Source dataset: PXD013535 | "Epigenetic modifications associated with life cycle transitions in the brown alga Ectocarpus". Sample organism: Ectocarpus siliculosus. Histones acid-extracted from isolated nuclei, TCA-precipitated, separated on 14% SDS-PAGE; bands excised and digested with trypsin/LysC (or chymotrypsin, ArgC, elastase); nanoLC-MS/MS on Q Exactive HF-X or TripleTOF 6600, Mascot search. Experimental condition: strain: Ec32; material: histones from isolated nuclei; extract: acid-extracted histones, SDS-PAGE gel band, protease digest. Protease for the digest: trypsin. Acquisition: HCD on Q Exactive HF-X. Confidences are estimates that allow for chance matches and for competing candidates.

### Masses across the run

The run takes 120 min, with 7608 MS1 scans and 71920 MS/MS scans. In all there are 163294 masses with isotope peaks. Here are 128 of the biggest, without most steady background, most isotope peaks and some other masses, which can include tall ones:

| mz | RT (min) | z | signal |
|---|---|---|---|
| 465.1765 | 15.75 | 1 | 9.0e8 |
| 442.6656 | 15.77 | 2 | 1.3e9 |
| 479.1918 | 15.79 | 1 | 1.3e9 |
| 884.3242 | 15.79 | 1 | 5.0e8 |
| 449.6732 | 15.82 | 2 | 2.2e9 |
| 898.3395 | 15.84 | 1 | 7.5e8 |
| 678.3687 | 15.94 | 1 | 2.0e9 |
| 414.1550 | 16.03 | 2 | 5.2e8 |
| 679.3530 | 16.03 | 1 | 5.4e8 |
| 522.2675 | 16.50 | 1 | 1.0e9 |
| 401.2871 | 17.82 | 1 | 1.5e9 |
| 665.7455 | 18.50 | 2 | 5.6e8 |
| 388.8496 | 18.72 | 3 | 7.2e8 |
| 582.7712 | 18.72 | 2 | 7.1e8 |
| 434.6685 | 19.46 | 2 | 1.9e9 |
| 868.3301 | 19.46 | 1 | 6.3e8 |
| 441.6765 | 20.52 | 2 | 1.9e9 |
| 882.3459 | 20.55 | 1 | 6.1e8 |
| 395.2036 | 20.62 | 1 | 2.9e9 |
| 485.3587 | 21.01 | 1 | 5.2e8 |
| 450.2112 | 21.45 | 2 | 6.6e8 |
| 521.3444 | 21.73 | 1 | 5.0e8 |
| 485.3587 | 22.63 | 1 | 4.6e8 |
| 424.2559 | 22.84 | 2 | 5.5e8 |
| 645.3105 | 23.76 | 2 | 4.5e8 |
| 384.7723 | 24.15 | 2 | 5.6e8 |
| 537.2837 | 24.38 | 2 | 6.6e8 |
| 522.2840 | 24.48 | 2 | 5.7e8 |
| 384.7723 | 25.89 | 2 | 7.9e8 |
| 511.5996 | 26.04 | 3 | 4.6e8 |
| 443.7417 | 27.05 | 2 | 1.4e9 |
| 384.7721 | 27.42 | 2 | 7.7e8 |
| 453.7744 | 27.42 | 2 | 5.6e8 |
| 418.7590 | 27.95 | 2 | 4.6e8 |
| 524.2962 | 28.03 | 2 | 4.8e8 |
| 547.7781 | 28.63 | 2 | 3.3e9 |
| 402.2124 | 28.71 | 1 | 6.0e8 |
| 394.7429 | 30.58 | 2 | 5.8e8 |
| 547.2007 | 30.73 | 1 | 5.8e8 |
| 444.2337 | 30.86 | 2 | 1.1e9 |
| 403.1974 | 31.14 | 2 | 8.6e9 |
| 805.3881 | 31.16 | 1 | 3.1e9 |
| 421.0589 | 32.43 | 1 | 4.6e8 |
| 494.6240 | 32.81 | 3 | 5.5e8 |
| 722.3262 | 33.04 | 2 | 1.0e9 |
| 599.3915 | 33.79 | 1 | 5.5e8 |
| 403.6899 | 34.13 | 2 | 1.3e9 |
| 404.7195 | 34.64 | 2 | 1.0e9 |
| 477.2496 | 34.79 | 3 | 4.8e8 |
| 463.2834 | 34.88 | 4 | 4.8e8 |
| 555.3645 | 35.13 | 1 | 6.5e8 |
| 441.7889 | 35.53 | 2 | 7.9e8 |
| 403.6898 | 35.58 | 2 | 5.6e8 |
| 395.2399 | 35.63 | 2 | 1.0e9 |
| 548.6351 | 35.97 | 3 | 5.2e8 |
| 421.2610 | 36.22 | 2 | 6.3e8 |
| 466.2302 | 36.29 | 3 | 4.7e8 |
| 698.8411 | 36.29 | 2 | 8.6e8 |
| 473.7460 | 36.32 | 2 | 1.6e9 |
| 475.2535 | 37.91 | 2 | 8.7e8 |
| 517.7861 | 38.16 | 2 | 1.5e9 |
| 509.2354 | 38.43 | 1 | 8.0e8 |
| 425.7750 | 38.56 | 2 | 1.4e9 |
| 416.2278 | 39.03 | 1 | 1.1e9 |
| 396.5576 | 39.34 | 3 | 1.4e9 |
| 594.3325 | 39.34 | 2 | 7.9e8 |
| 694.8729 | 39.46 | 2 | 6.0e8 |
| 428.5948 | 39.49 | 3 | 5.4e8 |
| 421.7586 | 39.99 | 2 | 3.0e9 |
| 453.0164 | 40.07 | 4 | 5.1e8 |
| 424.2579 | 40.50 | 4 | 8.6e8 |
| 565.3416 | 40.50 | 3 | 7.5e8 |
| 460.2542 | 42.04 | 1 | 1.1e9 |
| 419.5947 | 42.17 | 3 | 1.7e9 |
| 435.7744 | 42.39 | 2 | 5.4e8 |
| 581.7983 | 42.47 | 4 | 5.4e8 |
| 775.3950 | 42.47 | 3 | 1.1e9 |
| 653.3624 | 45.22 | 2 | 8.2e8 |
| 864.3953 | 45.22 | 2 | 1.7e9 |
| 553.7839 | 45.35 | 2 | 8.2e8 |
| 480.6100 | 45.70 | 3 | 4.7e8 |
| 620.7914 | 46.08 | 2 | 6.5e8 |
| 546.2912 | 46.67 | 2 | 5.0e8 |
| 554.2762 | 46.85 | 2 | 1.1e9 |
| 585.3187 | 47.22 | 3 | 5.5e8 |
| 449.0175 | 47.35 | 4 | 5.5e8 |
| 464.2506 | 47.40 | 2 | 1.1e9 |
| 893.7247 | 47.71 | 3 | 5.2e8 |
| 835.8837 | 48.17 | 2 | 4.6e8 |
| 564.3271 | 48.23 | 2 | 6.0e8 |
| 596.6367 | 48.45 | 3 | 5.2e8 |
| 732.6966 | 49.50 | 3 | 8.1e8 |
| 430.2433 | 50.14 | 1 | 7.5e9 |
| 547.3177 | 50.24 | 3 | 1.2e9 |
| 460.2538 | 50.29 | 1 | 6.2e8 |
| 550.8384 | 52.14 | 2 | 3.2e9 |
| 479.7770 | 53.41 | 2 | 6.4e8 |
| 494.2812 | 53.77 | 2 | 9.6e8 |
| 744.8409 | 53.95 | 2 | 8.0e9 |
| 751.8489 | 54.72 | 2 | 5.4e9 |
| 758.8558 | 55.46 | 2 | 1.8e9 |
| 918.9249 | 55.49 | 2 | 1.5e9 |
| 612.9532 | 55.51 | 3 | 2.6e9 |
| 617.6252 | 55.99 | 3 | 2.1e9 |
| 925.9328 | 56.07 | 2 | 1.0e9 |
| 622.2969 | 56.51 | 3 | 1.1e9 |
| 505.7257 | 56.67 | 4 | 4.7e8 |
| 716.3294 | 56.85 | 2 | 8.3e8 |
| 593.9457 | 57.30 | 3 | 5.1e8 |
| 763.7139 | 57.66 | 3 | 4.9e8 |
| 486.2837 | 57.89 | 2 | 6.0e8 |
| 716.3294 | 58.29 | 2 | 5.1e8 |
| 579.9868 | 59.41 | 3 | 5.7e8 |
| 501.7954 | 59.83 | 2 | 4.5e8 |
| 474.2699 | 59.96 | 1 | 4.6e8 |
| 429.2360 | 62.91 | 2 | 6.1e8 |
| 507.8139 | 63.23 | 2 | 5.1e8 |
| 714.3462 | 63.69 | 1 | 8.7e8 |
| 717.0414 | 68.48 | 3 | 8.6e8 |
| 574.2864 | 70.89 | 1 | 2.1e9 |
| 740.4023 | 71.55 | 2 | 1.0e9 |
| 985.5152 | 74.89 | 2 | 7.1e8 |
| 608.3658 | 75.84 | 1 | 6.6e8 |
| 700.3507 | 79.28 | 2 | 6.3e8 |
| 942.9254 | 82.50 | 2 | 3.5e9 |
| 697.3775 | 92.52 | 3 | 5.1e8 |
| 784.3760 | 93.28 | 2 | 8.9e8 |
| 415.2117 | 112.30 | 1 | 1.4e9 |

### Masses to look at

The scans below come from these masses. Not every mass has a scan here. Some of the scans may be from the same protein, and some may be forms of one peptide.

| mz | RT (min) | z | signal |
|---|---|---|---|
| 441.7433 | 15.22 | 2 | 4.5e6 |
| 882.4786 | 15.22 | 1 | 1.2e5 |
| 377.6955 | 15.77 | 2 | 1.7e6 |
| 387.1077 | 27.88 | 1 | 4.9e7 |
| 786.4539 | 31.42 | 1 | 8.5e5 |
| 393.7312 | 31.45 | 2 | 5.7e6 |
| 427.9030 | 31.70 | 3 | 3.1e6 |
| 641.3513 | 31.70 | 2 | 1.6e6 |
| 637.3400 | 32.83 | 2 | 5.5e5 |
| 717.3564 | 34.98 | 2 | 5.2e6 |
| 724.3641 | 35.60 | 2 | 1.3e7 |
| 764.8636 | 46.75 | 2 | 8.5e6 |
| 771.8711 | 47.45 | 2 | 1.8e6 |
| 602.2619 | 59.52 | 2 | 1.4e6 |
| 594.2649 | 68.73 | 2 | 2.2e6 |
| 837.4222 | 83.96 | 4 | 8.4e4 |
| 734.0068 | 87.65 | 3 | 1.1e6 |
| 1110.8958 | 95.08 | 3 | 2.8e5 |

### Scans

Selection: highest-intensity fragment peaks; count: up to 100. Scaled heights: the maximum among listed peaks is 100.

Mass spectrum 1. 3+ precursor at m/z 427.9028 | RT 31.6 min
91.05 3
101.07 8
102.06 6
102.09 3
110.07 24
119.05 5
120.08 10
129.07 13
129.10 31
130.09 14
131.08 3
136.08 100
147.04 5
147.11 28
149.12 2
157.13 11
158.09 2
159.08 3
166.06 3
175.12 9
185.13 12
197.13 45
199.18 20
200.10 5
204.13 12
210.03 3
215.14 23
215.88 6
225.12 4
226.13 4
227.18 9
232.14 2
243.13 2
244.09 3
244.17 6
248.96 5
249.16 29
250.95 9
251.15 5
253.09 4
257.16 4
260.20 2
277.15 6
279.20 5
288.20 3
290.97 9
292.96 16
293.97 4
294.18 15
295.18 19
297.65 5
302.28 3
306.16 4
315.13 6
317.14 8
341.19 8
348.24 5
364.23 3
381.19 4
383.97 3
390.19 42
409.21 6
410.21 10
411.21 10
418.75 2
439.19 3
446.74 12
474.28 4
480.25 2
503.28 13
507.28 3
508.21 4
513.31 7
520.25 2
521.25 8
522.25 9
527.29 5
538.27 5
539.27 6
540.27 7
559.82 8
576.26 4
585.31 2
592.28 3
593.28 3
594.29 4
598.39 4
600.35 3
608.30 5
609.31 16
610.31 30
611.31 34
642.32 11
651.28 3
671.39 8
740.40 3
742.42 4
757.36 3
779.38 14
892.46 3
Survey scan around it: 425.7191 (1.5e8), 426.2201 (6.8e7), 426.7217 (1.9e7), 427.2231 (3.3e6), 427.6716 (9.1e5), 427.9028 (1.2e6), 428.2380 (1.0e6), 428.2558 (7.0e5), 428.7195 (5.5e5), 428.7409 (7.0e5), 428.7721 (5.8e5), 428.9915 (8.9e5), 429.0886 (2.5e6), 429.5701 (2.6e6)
First choice: YLLIHDSVHGK
Confidence in the match: 99%
From: Glyceraldehyde 3-phosphate dehydrogenase alternative name: imm downregulated 12 (GAP, D7FMT2)
What each peak is: [(136.08, "imm. Y"), (390.19, "y7++"), (129.10, "y1-H2O"), (249.16, "a2"), (147.11, "y1"), (110.07, "imm. H"), (130.09, "y1-NH3"), (779.38, "y7"), (503.28, "y9++"), (204.13, "y2"), (446.74, "y8++"), (642.32, "y6"), (341.19, "y3"), (559.82, "y10++"), (277.15, "b2"), (527.29, "y5"), (381.19, "y7-H2O++"), (439.19, "internal-HDSV"), (892.46, "y8"), (364.23, "internal-LIH")]

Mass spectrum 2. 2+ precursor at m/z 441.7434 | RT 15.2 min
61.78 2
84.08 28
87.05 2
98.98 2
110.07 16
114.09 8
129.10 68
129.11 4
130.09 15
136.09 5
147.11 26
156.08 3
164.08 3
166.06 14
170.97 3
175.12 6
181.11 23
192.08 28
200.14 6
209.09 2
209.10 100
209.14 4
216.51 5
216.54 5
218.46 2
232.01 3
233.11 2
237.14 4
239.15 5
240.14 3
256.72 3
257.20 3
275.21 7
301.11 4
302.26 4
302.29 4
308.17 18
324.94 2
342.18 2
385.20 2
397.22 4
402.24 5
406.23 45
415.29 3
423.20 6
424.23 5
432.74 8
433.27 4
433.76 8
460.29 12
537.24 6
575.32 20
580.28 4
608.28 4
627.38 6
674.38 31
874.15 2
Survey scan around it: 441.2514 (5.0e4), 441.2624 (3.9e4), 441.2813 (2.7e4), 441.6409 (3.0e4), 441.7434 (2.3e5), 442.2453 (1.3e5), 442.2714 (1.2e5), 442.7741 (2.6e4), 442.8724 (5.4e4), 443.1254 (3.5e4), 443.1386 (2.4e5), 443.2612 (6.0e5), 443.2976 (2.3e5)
First choice: AHVDGGAKK
Confidence in the match: 99%
From: Glyceraldehyde 3-phosphate dehydrogenase alternative name: imm downregulated 12 (GAP, D7FMT2)
What each peak is: [(209.10, "b2"), (129.10, "y1-H2O"), (406.23, "y8++"), (674.38, "y7"), (84.08, "imm. K-NH3"), (147.11, "y1"), (181.11, "a2"), (575.32, "y6"), (308.17, "b3"), (110.07, "imm. H"), (130.09, "y1-NH3"), (460.29, "y5"), (275.21, "y2"), (537.24, "b6"), (423.20, "b4"), (200.14, "internal-AK"), (301.11, "internal-DGGA"), (580.28, "a7"), (237.14, "internal-HV"), (608.28, "b7"), (397.22, "y8-H2O++"), (209.14, "internal-HV-CO"), (257.20, "y2-H2O")]

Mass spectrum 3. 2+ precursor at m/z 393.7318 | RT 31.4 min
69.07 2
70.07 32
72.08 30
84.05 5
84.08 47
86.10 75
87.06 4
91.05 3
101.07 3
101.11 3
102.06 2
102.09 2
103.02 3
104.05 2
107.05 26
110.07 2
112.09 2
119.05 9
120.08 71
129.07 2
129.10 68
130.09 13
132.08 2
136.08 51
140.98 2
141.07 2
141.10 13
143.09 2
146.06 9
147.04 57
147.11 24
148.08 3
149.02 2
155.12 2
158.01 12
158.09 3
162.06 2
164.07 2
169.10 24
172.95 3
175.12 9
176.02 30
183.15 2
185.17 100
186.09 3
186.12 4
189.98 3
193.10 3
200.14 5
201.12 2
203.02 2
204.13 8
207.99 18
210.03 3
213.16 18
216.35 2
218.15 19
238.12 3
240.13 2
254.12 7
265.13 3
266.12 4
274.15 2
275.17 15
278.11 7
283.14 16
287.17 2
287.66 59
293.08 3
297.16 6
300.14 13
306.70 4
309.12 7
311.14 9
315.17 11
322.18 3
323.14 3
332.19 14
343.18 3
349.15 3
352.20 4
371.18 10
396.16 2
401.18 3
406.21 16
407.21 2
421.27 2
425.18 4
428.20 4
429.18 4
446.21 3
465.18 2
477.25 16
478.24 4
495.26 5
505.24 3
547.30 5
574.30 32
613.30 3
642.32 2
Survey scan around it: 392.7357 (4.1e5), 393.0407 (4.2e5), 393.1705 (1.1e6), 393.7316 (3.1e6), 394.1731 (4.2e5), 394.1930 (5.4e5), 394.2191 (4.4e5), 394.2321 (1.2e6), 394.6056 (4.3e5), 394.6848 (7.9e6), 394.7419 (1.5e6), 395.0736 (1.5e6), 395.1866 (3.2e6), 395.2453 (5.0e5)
First choice: VIPAMAGK
Confidence in the match: 99%
From: Glyceraldehyde 3-phosphate dehydrogenase alternative name: imm downregulated 12 (GAP, D7FMT2)
What each peak is: [(185.17, "a2"), (86.10, "imm. L/I"), (129.10, "y1-H2O"), (287.66, "y6++"), (84.08, "imm. K-NH3"), (574.30, "y6"), (70.07, "imm. P"), (72.08, "imm. V"), (147.11, "y1"), (213.16, "b2"), (406.21, "y4"), (477.25, "y5"), (275.17, "y3"), (300.14, "internal-PAM"), (130.09, "y1-NH3"), (371.18, "internal-PAMA"), (204.13, "y2"), (186.12, "y2-H2O"), (428.20, "internal-PAMAG"), (101.11, "imm. K"), (104.05, "imm. M")]

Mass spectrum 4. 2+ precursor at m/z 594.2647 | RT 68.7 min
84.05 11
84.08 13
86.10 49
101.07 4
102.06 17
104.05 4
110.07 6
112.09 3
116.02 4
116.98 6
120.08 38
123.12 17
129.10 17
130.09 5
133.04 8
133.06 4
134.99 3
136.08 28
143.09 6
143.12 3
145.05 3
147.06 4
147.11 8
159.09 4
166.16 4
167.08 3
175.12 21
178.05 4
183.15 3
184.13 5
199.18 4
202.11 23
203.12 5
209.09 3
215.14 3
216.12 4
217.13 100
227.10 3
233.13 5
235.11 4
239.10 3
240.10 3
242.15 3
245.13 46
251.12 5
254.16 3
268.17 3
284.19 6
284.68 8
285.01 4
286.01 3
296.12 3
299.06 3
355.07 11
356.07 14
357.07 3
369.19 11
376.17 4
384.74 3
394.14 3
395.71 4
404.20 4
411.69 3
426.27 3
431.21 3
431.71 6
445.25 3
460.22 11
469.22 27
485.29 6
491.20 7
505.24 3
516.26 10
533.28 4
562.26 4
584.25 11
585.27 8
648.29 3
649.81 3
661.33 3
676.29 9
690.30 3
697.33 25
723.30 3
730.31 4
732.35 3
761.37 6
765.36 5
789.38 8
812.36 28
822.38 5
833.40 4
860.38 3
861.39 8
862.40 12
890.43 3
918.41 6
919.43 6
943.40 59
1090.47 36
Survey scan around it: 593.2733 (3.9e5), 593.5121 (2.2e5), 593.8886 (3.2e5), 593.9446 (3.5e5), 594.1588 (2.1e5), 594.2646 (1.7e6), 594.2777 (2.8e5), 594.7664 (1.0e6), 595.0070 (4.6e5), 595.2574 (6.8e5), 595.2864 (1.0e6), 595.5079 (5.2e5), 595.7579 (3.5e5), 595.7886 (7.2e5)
First choice: PFMDIDYMR
Confidence in the match: 99%
From: Glyceraldehyde 3-phosphate dehydrogenase alternative name: imm downregulated 12 (GAP, D7FMT2)
What each peak is: [(217.13, "a2"), (943.40, "y7"), (86.10, "imm. L/I"), (245.13, "b2"), (120.08, "imm. F"), (1090.47, "y8"), (812.36, "y6"), (136.08, "imm. Y"), (469.22, "y3"), (697.33, "y5"), (175.12, "y1"), (584.25, "y4"), (491.20, "b4"), (104.05, "imm. M"), (376.17, "b3"), (394.14, "internal-FMD"), (112.09, "imm. R-NH3")]

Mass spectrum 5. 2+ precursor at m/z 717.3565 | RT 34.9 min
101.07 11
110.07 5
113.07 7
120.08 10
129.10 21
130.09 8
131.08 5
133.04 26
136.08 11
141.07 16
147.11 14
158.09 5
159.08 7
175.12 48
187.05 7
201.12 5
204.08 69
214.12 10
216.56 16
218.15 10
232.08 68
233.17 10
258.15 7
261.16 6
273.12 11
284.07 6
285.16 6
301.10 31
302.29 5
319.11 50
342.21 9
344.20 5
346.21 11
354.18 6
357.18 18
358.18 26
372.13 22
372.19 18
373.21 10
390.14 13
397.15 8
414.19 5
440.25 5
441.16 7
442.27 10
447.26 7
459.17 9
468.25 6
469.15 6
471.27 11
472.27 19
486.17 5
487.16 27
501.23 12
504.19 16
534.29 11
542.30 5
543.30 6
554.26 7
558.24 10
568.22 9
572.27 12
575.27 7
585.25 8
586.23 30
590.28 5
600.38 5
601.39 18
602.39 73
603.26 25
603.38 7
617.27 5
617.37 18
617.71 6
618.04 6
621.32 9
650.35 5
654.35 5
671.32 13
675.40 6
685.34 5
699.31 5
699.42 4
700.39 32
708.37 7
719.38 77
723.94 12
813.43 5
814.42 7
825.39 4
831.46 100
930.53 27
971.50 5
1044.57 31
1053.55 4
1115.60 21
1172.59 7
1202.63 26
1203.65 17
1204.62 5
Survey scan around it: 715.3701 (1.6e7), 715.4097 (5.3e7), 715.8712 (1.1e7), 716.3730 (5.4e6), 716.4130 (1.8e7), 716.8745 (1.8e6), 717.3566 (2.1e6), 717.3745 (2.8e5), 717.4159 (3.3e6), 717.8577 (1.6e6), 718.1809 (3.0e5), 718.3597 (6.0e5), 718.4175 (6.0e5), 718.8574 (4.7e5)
First choice: C(cam)ASANVIPSSTGAAK
Confidence in the match: 99%
From: Glyceraldehyde 3-phosphate dehydrogenase alternative name: imm downregulated 12 (GAP, D7FMT2)
What each peak is: [(831.46, "y9"), (204.08, "a2"), (232.08, "b2"), (319.11, "b3"), (1044.57, "y11"), (301.10, "b3-H2O"), (586.23, "b6-NH3"), (930.53, "y10"), (487.16, "b5-NH3"), (133.04, "a1"), (1202.63, "y13"), (603.26, "b6"), (372.13, "b4-H2O"), (1115.60, "y12"), (129.10, "y1-H2O"), (372.19, "internal-SANV"), (504.19, "b5"), (141.07, "internal-AS-H2O"), (147.11, "y1"), (390.14, "b4"), (501.23, "internal-PSSTGA"), (534.29, "y6"), (346.21, "y4"), (273.12, "internal-SAN"), (218.15, "y2"), (214.12, "internal-NV"), (621.32, "y7"), (130.09, "y1-NH3"), (585.25, "b6-H2O"), (159.08, "internal-AS"), (447.26, "y5"), (285.16, "internal-ANV"), (201.12, "y2-NH3"), (486.17, "b5-H2O"), (131.08, "internal-AS-CO"), (699.31, "b7-NH3")]

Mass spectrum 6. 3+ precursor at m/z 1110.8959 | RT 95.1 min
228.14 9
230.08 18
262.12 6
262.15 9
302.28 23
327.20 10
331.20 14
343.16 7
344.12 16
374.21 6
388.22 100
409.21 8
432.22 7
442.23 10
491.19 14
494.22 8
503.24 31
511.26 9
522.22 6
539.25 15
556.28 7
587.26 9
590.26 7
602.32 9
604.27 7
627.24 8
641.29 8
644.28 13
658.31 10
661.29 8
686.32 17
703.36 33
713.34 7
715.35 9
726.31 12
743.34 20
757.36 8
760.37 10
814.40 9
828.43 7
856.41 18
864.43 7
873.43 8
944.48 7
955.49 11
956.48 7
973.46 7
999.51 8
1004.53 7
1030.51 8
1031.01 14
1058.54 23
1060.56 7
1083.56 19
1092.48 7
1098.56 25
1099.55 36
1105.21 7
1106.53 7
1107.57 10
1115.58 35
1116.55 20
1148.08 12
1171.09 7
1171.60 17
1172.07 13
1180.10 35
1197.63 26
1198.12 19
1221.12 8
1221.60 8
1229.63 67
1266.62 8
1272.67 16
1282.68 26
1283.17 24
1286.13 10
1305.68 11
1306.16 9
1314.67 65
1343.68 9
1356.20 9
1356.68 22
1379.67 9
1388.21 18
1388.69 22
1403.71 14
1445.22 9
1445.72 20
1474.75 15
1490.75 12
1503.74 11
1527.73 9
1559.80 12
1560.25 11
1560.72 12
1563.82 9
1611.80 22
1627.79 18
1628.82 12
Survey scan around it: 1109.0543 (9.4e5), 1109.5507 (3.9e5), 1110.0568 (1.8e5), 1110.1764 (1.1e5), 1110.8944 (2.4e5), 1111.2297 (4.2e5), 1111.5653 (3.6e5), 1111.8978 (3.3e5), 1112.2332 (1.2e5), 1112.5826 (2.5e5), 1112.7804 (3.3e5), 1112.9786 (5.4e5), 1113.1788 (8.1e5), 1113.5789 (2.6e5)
First choice: VLNDNFGIVEGLMTTVHAM(ox)TINQLTVDGPSK
Confidence in the match: 60%
Competing matches: VLNDNFGIVEGLM(ox)TTVHAMTINQLTVDGPSK, 35%
From: Glyceraldehyde 3-phosphate dehydrogenase alternative name: imm downregulated 12 (GAP, D7FMT2)
What each peak is, taking the likeliest candidate: [(388.22, "y4"), (1229.63, "y23++"), (1314.67, "b24++"), (1115.58, "y21++"), (1180.10, "y22++"), (703.36, "y7"), (503.24, "y5"), (1058.54, "y10"), (1356.68, "b25-NH3++"), (743.34, "b7-NH3"), (1445.72, "y27++ isotope"), (1083.56, "b10-H2O"), (1388.21, "y26++"), (1627.79, "y15"), (856.41, "b8-NH3"), (230.08, "internal-ND"), (686.32, "b6-NH3"), (1272.67, "y12"), (344.12, "internal-NDN"), (539.25, "b5-NH3"), (491.19, "internal-NDNF"), (1031.01, "y19++ isotope"), (331.20, "y3"), (1490.75, "y14"), (1148.08, "y22-CH4SO++"), (955.49, "b9-NH3"), (1503.74, "b14"), (1305.68, "b24-H2O++"), (442.23, "b4"), (327.20, "b3"), (760.37, "b7"), (1306.16, "b24-NH3++"), (1563.82, "y15-CH4SO"), (602.32, "y6"), (1445.22, "y27++"), (814.40, "y15++"), (1356.20, "b25-H2O++"), (1379.67, "y26-NH3++"), (228.14, "internal-LN"), (1221.12, "y23-NH3++"), (1030.51, "y19++"), (873.43, "b8"), (343.16, "internal-LND"), (1171.09, "y22-H2O++"), (1105.21, "parent-NH3+++"), (556.28, "b5"), (432.22, "internal-NFGI"), (956.48, "b18++")]

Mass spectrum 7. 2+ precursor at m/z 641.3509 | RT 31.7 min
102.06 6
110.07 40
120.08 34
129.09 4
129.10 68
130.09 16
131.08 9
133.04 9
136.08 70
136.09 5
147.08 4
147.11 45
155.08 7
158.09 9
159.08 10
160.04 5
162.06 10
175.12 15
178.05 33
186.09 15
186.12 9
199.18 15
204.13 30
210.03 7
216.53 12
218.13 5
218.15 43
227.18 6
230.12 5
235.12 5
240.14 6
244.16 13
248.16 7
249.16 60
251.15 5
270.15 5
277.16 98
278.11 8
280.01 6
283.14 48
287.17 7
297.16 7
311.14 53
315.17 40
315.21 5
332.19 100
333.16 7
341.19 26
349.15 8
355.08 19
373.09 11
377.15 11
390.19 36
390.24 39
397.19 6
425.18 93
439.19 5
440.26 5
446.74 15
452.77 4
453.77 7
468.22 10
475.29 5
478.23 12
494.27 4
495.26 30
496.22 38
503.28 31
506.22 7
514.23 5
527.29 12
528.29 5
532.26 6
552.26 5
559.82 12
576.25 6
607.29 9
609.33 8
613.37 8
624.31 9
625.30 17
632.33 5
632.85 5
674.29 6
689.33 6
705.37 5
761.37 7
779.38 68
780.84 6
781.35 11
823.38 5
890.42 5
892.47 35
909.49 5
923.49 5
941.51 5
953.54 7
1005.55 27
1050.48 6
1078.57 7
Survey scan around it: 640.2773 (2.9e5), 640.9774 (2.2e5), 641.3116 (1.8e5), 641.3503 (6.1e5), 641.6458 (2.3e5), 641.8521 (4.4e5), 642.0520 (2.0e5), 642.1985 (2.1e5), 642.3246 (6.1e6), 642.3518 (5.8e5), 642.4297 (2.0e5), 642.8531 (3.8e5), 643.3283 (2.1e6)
The same neutral mass as scan 1, in a different charge state and at about the same time. The peaks in common include scan 1's y3, y5, y7, y7++, y8, y8++, y9++ and y10++.
First choice: YLLIHDSVHGK
Confidence in the match: 99%
From: Glyceraldehyde 3-phosphate dehydrogenase alternative name: imm downregulated 12 (GAP, D7FMT2)
What each peak is: [(277.16, "b2"), (136.08, "imm. Y"), (129.10, "y1-H2O"), (779.38, "y7"), (249.16, "a2"), (147.11, "y1"), (110.07, "imm. H"), (390.24, "b3"), (390.19, "y7++"), (892.47, "y8"), (503.28, "y9++"), (204.13, "y2"), (1005.55, "y9"), (341.19, "y3"), (130.09, "y1-NH3"), (199.18, "internal-LL-CO"), (446.74, "y8++"), (527.29, "y5"), (559.82, "y10++"), (186.12, "y2-H2O"), (624.31, "y6-H2O"), (1078.57, "b9"), (761.37, "y7-H2O"), (227.18, "internal-LL"), (941.51, "b8"), (251.15, "internal-IH"), (439.19, "internal-HDSV"), (440.26, "y4"), (494.27, "y9-H2O++")]

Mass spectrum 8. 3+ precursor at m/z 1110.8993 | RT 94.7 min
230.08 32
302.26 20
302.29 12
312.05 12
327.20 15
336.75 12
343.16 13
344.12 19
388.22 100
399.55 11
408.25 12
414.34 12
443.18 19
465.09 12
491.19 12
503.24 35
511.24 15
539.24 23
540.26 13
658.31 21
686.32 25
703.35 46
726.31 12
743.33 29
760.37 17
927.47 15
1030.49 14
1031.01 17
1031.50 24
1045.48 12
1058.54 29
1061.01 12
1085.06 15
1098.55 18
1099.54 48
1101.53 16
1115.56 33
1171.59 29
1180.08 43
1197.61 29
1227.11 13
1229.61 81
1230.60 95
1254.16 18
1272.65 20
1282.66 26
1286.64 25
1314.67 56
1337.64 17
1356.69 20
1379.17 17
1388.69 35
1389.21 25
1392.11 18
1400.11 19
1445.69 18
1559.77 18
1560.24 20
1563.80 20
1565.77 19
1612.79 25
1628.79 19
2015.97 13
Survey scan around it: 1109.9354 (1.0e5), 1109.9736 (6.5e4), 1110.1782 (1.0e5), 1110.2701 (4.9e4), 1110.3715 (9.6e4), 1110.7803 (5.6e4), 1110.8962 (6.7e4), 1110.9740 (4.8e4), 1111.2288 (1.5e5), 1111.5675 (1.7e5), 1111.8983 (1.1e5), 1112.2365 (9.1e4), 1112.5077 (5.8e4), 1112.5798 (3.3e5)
First choice: VLNDNFGIVEGLMTTVHAM(ox)TINQLTVDGPSK
Confidence in the match: 60%
Competing matches: VLNDNFGIVEGLM(ox)TTVHAMTINQLTVDGPSK, 30%
From: Glyceraldehyde 3-phosphate dehydrogenase alternative name: imm downregulated 12 (GAP, D7FMT2)
What each peak is, taking the likeliest candidate: [(388.22, "y4"), (1229.61, "y23++"), (1314.67, "b24++"), (703.35, "b6"), (1180.08, "y22++"), (503.24, "y5"), (1115.56, "y21++"), (1171.59, "y22-NH3++"), (743.33, "b7-NH3"), (1058.54, "y10"), (686.32, "b6-NH3"), (539.24, "b5-NH3"), (1563.80, "y15-CH4SO"), (1356.69, "b25-NH3++"), (344.12, "internal-NDN"), (1559.77, "y29++"), (760.37, "b7"), (327.20, "b3"), (927.47, "y9-NH3"), (343.16, "internal-LND"), (491.19, "internal-NDNF")]

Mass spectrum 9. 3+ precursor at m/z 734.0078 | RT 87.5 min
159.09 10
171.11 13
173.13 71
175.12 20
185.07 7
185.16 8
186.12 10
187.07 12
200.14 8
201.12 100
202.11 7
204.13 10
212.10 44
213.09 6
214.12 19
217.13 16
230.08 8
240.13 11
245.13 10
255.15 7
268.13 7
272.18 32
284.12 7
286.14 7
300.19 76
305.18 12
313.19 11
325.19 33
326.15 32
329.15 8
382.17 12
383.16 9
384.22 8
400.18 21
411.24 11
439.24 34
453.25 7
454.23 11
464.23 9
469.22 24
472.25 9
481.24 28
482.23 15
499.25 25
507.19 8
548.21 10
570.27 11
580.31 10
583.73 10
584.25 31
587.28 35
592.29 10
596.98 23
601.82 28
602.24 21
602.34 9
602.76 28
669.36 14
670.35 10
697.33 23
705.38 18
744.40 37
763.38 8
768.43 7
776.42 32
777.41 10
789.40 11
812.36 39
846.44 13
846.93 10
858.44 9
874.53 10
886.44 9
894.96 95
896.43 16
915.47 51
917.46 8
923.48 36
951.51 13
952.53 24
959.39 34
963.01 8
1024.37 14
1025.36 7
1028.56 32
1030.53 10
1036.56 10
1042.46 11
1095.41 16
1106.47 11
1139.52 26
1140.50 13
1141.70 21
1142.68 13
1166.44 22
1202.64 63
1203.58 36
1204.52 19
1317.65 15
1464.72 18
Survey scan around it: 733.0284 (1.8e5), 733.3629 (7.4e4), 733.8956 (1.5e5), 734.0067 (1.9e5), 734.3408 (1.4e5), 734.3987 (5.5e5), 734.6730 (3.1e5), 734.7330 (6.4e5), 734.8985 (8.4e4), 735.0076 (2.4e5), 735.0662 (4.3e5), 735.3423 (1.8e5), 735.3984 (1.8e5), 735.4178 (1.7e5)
Relative to scan 4, this peptide measures about 1012.49 Da heavier. The peaks in common include that scan's y1, y3, y4, y5 and y6.
First choice: EGVNVVAVNDPFM(ox)DIDYMR
Confidence in the match: 99%
From: Glyceraldehyde 3-phosphate dehydrogenase alternative name: imm downregulated 12 (GAP, D7FMT2)
What each peak is: [(812.36, "y6"), (959.39, "y7"), (584.25, "y4"), (481.24, "b5-H2O"), (1139.52, "y9-CH4SO"), (499.25, "b5"), (469.22, "y3"), (697.33, "y5"), (400.18, "b4"), (175.12, "y1"), (482.23, "b5-NH3"), (669.36, "b7"), (187.07, "b2"), (382.17, "b4-H2O"), (1042.46, "y8-CH4SO"), (1106.47, "y8"), (580.31, "b6-H2O"), (286.14, "b3"), (268.13, "b3-H2O"), (768.43, "b8")]

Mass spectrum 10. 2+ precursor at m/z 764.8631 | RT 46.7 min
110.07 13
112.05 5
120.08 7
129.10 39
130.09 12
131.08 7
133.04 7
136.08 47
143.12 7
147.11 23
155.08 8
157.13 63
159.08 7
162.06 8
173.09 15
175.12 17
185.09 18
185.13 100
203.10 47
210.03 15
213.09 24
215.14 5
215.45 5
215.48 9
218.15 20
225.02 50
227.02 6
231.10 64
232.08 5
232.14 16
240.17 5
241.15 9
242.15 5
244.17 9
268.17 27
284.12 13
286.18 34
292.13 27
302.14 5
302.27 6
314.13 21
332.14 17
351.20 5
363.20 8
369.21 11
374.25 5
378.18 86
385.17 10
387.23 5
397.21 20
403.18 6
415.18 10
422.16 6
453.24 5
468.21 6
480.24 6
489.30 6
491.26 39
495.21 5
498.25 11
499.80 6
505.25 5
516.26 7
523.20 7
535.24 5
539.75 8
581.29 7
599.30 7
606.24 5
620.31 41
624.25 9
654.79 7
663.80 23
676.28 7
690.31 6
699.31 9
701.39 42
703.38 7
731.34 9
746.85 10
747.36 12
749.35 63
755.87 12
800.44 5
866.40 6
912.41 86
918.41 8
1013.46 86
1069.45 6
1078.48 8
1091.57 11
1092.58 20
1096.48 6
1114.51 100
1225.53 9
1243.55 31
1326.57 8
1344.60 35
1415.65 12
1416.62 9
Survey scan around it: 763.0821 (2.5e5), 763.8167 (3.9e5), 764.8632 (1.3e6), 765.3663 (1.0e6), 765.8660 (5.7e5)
First choice: LATETTYEEIC(cam)AK
Confidence in the match: 99%
From: Glyceraldehyde 3-phosphate dehydrogenase alternative name: imm downregulated 12 (GAP, D7FMT2)
What each peak is: [(185.13, "b2"), (1114.51, "y9"), (912.41, "y7"), (1013.46, "y8"), (378.18, "y3"), (231.10, "internal-TE"), (749.35, "y6"), (157.13, "a2"), (136.08, "imm. Y"), (203.10, "internal-TT"), (620.31, "y5"), (129.10, "y1-H2O"), (491.26, "y4"), (1344.60, "y11"), (286.18, "b3"), (1243.55, "y10"), (268.17, "b3-H2O"), (213.09, "internal-TE-H2O"), (147.11, "y1"), (663.80, "y11-H2O++"), (314.13, "internal-TET-H2O"), (397.21, "b4-H2O"), (218.15, "y2"), (185.09, "internal-TT-H2O"), (332.14, "internal-TET"), (173.09, "internal-AT"), (284.12, "internal-ATE-H2O"), (1415.65, "y12"), (130.09, "y1-NH3"), (755.87, "parent-H2O++"), (498.25, "b5-H2O"), (1225.53, "y10-H2O"), (731.34, "y6-H2O"), (699.31, "y12-H2O++"), (155.08, "internal-AT-H2O"), (133.04, "imm. C(cam)"), (523.20, "internal-TYEE"), (516.26, "b5"), (599.30, "b6-H2O"), (422.16, "internal-YEE"), (403.18, "internal-ATET"), (535.24, "internal-YEEI"), (495.21, "internal-ETTY"), (232.08, "internal-C(cam)A"), (302.14, "internal-ATE")]

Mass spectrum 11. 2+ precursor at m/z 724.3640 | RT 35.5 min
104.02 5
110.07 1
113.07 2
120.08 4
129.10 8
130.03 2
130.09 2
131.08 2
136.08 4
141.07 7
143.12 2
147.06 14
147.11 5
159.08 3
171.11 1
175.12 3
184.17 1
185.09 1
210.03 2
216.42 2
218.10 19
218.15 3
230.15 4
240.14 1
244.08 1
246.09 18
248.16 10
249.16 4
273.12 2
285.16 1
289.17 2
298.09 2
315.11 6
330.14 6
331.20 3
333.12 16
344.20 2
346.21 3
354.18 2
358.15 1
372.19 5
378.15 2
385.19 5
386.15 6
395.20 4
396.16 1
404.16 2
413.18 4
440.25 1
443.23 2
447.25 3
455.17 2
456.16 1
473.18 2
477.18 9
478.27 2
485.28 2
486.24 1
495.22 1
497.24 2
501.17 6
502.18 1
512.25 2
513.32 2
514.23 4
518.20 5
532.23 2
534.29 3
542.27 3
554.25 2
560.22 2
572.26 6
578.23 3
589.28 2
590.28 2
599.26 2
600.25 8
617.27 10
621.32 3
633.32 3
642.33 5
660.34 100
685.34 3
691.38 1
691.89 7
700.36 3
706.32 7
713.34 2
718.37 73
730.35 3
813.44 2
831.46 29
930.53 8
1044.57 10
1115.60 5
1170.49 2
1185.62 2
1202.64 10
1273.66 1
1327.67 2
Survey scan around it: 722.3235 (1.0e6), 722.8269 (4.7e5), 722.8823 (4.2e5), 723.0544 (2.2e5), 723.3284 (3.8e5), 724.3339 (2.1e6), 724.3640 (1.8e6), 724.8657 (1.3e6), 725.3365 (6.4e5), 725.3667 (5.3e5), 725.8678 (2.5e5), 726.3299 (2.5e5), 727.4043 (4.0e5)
Relative to scan 5, this peptide measures about 14.02 Da heavier. The peaks in common include that scan's y5, y6, y7, y9, y10, y11, y12 and y13. Moved by the same mass: that scan's b2 to 246.09, b3 to 333.12, b4 to 404.16, b5 to 518.20, b6 to 617.27.
First choice: C(pam)ASANVIPSSTGAAK
Confidence in the match: 90%
From: Glyceraldehyde 3-phosphate dehydrogenase alternative name: imm downregulated 12 (GAP, D7FMT2)
What each peak is: [(718.37, "y8"), (831.46, "y9"), (218.10, "a2"), (246.09, "b2"), (333.12, "b3"), (147.06, "a1"), (1202.64, "y13"), (1044.57, "y11"), (617.27, "b6"), (129.10, "y1-H2O"), (600.25, "b6-NH3"), (930.53, "y10"), (141.07, "internal-AS-H2O"), (315.11, "b3-H2O"), (386.15, "b4-H2O"), (372.19, "internal-SANV"), (1115.60, "y12"), (147.11, "y1"), (518.20, "b5"), (159.08, "internal-AS"), (218.15, "y2"), (534.29, "y6"), (621.32, "y7"), (346.21, "y4"), (447.25, "y5"), (700.36, "y8-H2O"), (730.35, "b7"), (130.09, "y1-NH3"), (131.08, "internal-AS-CO"), (404.16, "b4"), (599.26, "b6-H2O"), (589.28, "a6"), (813.44, "y9-H2O"), (1185.62, "y13-NH3"), (285.16, "internal-ANV"), (185.09, "internal-PS"), (1273.66, "y14")]

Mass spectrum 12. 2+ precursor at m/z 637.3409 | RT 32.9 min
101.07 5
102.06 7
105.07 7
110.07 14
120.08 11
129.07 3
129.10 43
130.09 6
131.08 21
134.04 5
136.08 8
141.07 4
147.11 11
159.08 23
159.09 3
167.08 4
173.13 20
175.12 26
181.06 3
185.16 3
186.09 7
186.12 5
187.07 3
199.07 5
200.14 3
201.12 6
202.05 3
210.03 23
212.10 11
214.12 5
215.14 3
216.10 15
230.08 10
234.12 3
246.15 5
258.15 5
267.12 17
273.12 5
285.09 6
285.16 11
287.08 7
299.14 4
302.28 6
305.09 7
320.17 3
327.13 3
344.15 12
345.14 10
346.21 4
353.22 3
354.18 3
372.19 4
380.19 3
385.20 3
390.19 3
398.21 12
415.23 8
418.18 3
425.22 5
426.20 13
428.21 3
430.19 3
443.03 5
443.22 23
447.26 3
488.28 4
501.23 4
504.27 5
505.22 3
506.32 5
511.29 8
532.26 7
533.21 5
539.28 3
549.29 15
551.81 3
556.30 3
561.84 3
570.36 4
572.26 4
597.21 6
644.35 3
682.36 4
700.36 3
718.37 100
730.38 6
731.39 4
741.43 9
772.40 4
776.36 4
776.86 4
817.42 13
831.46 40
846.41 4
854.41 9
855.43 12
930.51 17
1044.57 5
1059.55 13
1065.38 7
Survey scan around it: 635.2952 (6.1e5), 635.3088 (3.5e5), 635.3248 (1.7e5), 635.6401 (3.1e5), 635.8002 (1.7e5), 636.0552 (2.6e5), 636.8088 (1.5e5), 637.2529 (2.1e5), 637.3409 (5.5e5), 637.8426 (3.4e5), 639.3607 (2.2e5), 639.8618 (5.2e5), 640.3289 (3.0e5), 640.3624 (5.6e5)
Relative to scan 5, this peptide measures about 160.03 Da lighter. Shared peaks include that scan's y1, y4, y5, y9 and y11. Shifted by that mass: scan 5's b3 to 159.08 (b2 here), b5 to 344.15 (b4 here), b6 to 443.22 (b5 here).
First choice: ASANVIPSSTGAAK
Confidence in the match: 99%
From: Glyceraldehyde 3-phosphate dehydrogenase alternative name: imm downregulated 12 (GAP, D7FMT2)
What each peak is: [(718.37, "y8"), (129.10, "y1-H2O"), (831.46, "y9"), (159.08, "b2"), (443.22, "b5"), (131.08, "a2"), (426.20, "b5-NH3"), (344.15, "b4"), (147.11, "y1"), (212.10, "b3-H2O"), (285.16, "internal-ANV"), (415.23, "a5"), (201.12, "y2-NH3"), (130.09, "y1-NH3"), (273.12, "internal-SAN"), (425.22, "b5-H2O"), (1044.57, "y11"), (501.23, "internal-PSSTGA"), (141.07, "b2-H2O"), (372.19, "internal-SANV"), (346.21, "y4"), (327.13, "b4-NH3"), (539.28, "b6-NH3"), (447.26, "y5"), (430.19, "internal-PSSTG"), (700.36, "y8-H2O"), (200.14, "y2-H2O"), (556.30, "b6")]

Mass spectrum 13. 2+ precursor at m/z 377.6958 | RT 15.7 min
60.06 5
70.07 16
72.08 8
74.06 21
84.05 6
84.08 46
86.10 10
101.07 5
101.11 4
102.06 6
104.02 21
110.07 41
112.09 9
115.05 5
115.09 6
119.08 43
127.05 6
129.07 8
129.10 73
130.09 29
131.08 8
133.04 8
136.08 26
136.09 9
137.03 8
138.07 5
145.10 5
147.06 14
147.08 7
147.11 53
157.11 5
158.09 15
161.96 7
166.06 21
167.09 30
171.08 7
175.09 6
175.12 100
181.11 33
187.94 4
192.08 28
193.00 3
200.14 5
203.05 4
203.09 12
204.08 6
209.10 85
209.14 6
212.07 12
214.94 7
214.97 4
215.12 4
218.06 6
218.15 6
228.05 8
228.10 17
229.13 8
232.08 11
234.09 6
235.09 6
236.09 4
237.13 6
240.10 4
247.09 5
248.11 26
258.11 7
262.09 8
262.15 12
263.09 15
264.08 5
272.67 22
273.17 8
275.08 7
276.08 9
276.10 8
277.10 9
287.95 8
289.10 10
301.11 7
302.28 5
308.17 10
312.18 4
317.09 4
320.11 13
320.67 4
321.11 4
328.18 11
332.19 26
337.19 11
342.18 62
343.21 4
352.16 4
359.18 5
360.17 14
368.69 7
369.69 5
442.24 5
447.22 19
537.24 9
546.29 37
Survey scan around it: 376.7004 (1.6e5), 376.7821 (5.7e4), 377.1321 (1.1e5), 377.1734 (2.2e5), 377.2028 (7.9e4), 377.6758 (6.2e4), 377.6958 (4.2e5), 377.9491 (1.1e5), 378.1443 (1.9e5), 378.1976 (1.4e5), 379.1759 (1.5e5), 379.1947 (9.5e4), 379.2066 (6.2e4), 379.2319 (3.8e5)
Compared with scan 2, the neutral mass is about 128.10 Da lighter. The peaks in common include scan 2's b2, b3, b6 and y1. Moved by the same mass, divided by the ion's charge: scan 2's y5 to 332.19 (y4 here), y6 to 447.22 (y5 here), y7 to 546.29 (y6 here), y8++ to 342.18 (y7++ here).
First choice: AHVDGGAK
Confidence in the match: 99%
From: Glyceraldehyde 3-phosphate dehydrogenase alternative name: imm downregulated 12 (GAP, D7FMT2)
What each peak is: [(209.10, "b2"), (129.10, "y1-H2O"), (342.18, "y7++"), (147.11, "y1"), (84.08, "imm. K-NH3"), (110.07, "imm. H"), (546.29, "y6"), (181.11, "a2"), (130.09, "y1-NH3"), (332.19, "y4"), (447.22, "y5"), (308.17, "b3"), (537.24, "b6"), (72.08, "imm. V"), (368.69, "parent-H2O++"), (301.11, "internal-DGGA"), (218.15, "y2"), (200.14, "y2-H2O"), (101.11, "imm. K"), (352.16, "internal-HVD")]

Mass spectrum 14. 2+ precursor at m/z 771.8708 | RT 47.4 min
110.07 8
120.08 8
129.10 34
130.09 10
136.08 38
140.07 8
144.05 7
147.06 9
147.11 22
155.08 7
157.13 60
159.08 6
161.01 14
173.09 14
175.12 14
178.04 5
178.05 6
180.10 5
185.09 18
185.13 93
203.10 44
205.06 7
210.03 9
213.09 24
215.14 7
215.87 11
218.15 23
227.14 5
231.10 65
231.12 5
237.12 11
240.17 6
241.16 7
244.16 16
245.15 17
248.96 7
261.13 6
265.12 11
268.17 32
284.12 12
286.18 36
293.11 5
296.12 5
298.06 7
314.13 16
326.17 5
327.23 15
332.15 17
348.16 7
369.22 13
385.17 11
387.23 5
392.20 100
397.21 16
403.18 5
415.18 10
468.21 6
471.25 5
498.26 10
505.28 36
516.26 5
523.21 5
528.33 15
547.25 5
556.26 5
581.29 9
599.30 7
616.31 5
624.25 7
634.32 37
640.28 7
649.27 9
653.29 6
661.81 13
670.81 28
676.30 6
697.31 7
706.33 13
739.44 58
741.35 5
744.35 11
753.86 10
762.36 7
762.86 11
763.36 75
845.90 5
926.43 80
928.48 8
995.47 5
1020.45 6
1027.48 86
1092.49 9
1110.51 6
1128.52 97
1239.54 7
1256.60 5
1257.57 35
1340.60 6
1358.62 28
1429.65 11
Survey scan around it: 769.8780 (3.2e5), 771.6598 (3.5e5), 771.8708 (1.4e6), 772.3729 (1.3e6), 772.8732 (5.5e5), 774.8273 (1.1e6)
Relative to scan 10, the neutral mass is about 14.02 Da heavier. Shared peaks include that scan's b2, b3, b5, y1 and y2. Shifted by that mass: scan 10's y3 to 392.20, y4 to 505.28, y5 to 634.32, y6 to 763.36, y7 to 926.43.
First choice: LATETTYEEIC(pam)AK
Confidence in the match: 90%
From: Glyceraldehyde 3-phosphate dehydrogenase alternative name: imm downregulated 12 (GAP, D7FMT2)
What each peak is: [(392.20, "y3"), (1128.52, "y9"), (185.13, "b2"), (1027.48, "y8"), (926.43, "y7"), (763.36, "y6"), (231.10, "internal-TE"), (157.13, "a2"), (203.10, "internal-TT"), (136.08, "imm. Y"), (634.32, "y5"), (286.18, "b3"), (505.28, "y4"), (1257.57, "y10"), (129.10, "y1-H2O"), (268.17, "b3-H2O"), (1358.62, "y11"), (670.81, "y11-H2O++"), (213.09, "internal-TE-H2O"), (218.15, "y2"), (147.11, "y1"), (185.09, "internal-TT-H2O"), (332.15, "internal-TET"), (397.21, "b4-H2O"), (314.13, "internal-TET-H2O"), (173.09, "internal-AT"), (706.33, "y12-H2O++"), (762.86, "parent-H2O++"), (1429.65, "y12"), (237.12, "internal-TY-CO"), (265.12, "internal-TY"), (498.26, "b5-H2O"), (130.09, "y1-NH3"), (155.08, "internal-AT-H2O"), (599.30, "b6-H2O"), (1110.51, "y9-H2O"), (1340.60, "y11-H2O"), (1020.45, "b9-H2O"), (403.18, "internal-ATET"), (293.11, "internal-YE"), (616.31, "y5-H2O"), (516.26, "b5"), (556.26, "y9-NH3++"), (523.21, "internal-TYEE")]

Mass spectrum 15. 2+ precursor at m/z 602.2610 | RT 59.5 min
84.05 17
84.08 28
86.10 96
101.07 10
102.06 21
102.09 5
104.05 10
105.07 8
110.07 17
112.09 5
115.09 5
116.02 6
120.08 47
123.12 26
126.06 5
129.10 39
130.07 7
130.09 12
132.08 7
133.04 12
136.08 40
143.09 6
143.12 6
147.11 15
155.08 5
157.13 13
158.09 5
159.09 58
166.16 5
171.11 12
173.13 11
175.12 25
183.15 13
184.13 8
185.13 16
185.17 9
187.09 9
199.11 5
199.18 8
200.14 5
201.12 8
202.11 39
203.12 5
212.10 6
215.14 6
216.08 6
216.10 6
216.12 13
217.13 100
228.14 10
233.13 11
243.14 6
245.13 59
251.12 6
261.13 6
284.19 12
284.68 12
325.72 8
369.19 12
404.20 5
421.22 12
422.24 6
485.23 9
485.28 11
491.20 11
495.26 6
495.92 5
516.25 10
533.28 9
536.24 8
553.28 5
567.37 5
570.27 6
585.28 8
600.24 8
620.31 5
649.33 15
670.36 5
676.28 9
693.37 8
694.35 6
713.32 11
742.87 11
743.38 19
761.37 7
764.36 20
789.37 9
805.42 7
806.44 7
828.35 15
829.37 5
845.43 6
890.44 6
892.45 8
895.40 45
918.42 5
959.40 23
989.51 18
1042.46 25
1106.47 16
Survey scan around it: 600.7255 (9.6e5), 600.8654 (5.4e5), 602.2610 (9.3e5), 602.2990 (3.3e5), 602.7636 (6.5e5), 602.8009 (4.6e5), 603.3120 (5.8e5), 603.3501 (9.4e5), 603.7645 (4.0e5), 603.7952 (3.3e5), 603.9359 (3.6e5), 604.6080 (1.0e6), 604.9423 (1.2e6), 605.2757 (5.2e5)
Relative to scan 4, the neutral mass is about 15.99 Da heavier. Shared peaks include that scan's b2, b4 and y1. Moved by the same mass: that scan's y4 to 600.24, y5 to 713.32, y6 to 828.35, y7 to 959.40, y8 to 1106.47.
First choice: PFMDIDYM(ox)R
Confidence in the match: 99%
From: Glyceraldehyde 3-phosphate dehydrogenase alternative name: imm downregulated 12 (GAP, D7FMT2)
What each peak is: [(217.13, "a2"), (86.10, "imm. L/I"), (245.13, "b2"), (120.08, "imm. F"), (895.40, "y7-CH4SO"), (136.08, "imm. Y"), (1042.46, "y8-CH4SO"), (175.12, "y1"), (959.40, "y7"), (764.36, "y6-CH4SO"), (1106.47, "y8"), (828.35, "y6"), (649.33, "y5-CH4SO"), (421.22, "y3-CH4SO"), (491.20, "b4"), (713.32, "y5"), (104.05, "imm. M"), (536.24, "y4-CH4SO"), (600.24, "y4"), (158.09, "y1-NH3"), (112.09, "imm. R-NH3")]

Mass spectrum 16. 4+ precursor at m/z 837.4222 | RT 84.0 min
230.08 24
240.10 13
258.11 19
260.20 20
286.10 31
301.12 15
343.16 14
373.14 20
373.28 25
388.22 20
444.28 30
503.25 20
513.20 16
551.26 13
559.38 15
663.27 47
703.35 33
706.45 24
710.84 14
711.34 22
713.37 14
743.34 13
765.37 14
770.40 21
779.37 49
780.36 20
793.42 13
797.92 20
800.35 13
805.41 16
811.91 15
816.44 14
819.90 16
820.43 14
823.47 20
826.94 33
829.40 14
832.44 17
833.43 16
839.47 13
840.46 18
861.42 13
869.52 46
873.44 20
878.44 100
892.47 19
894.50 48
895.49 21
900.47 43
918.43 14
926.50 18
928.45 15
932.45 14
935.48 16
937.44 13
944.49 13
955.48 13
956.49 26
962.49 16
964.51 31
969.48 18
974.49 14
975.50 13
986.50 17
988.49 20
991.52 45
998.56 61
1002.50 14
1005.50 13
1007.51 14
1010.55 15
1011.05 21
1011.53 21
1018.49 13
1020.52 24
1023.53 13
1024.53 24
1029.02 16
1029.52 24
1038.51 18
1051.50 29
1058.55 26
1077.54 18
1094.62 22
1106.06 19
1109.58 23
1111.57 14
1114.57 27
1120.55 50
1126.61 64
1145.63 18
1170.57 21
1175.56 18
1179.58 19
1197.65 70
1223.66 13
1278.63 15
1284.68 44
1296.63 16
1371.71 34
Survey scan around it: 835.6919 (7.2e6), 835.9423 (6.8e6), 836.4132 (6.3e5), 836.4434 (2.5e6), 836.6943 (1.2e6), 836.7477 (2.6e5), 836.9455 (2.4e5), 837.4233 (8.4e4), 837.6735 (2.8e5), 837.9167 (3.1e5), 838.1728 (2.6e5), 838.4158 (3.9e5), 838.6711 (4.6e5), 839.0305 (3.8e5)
First choice: VLNDNFGIVEGLM(ox)TTVHAM(ox)TINQLTVDGPSK
Confidence in the match: 90%
From: Glyceraldehyde 3-phosphate dehydrogenase alternative name: imm downregulated 12 (GAP, D7FMT2)
What each peak is: [(703.35, "b6"), (1114.57, "y21-H2O++"), (956.49, "y18-NH3++"), (1058.55, "y10"), (1029.52, "y19-H2O++"), (388.22, "y4"), (503.25, "y5"), (873.44, "b8"), (1179.58, "y22-NH3++"), (926.50, "y9-H2O"), (1038.51, "y19++"), (805.41, "y15-H2O++"), (1007.51, "y28+++"), (816.44, "y8"), (955.48, "b9-NH3"), (743.34, "b7-NH3"), (944.49, "y9")]

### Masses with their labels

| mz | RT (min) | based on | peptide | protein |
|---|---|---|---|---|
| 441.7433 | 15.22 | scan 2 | AHVDGGAKK | GAP |
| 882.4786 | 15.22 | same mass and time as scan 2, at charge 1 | AHVDGGAKK | GAP |
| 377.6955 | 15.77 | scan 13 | AHVDGGAK | GAP |
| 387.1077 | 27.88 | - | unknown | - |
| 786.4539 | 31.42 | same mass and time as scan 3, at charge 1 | VIPAMAGK | GAP |
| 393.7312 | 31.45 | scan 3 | VIPAMAGK | GAP |
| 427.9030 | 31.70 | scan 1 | YLLIHDSVHGK | GAP |
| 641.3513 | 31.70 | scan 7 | YLLIHDSVHGK | GAP |
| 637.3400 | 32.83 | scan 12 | ASANVIPSSTGAAK | GAP |
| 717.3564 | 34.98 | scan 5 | C(cam)ASANVIPSSTGAAK | GAP |
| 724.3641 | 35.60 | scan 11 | C(pam)ASANVIPSSTGAAK | GAP |
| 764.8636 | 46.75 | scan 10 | LATETTYEEIC(cam)AK | GAP |
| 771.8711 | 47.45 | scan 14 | LATETTYEEIC(pam)AK | GAP |
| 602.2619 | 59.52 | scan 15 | PFMDIDYM(ox)R | GAP |
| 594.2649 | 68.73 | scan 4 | PFMDIDYMR | GAP |
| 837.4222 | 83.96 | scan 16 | VLNDNFGIVEGLM(ox)TTVHAM(ox)TINQLTVDGPSK | GAP |
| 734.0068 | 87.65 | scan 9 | EGVNVVAVNDPFM(ox)DIDYMR | GAP |
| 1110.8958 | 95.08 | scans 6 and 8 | VLNDNFGIVEGLMTTVHAM(ox)TINQLTVDGPSK (site uncertain) | GAP |

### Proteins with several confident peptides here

- Scans 1, 2, 3, 4, 5, 6, 7, 8, 9, 10, 11, 12, 13, 14, 15 and 16: 10 peptides of Glyceraldehyde 3-phosphate dehydrogenase alternative name: imm downregulated 12 (GAP, D7FMT2). These scans cover residues 24-53, 83-91, 138-168, 178-192, 197-204 and 226-238 of its 314 residues.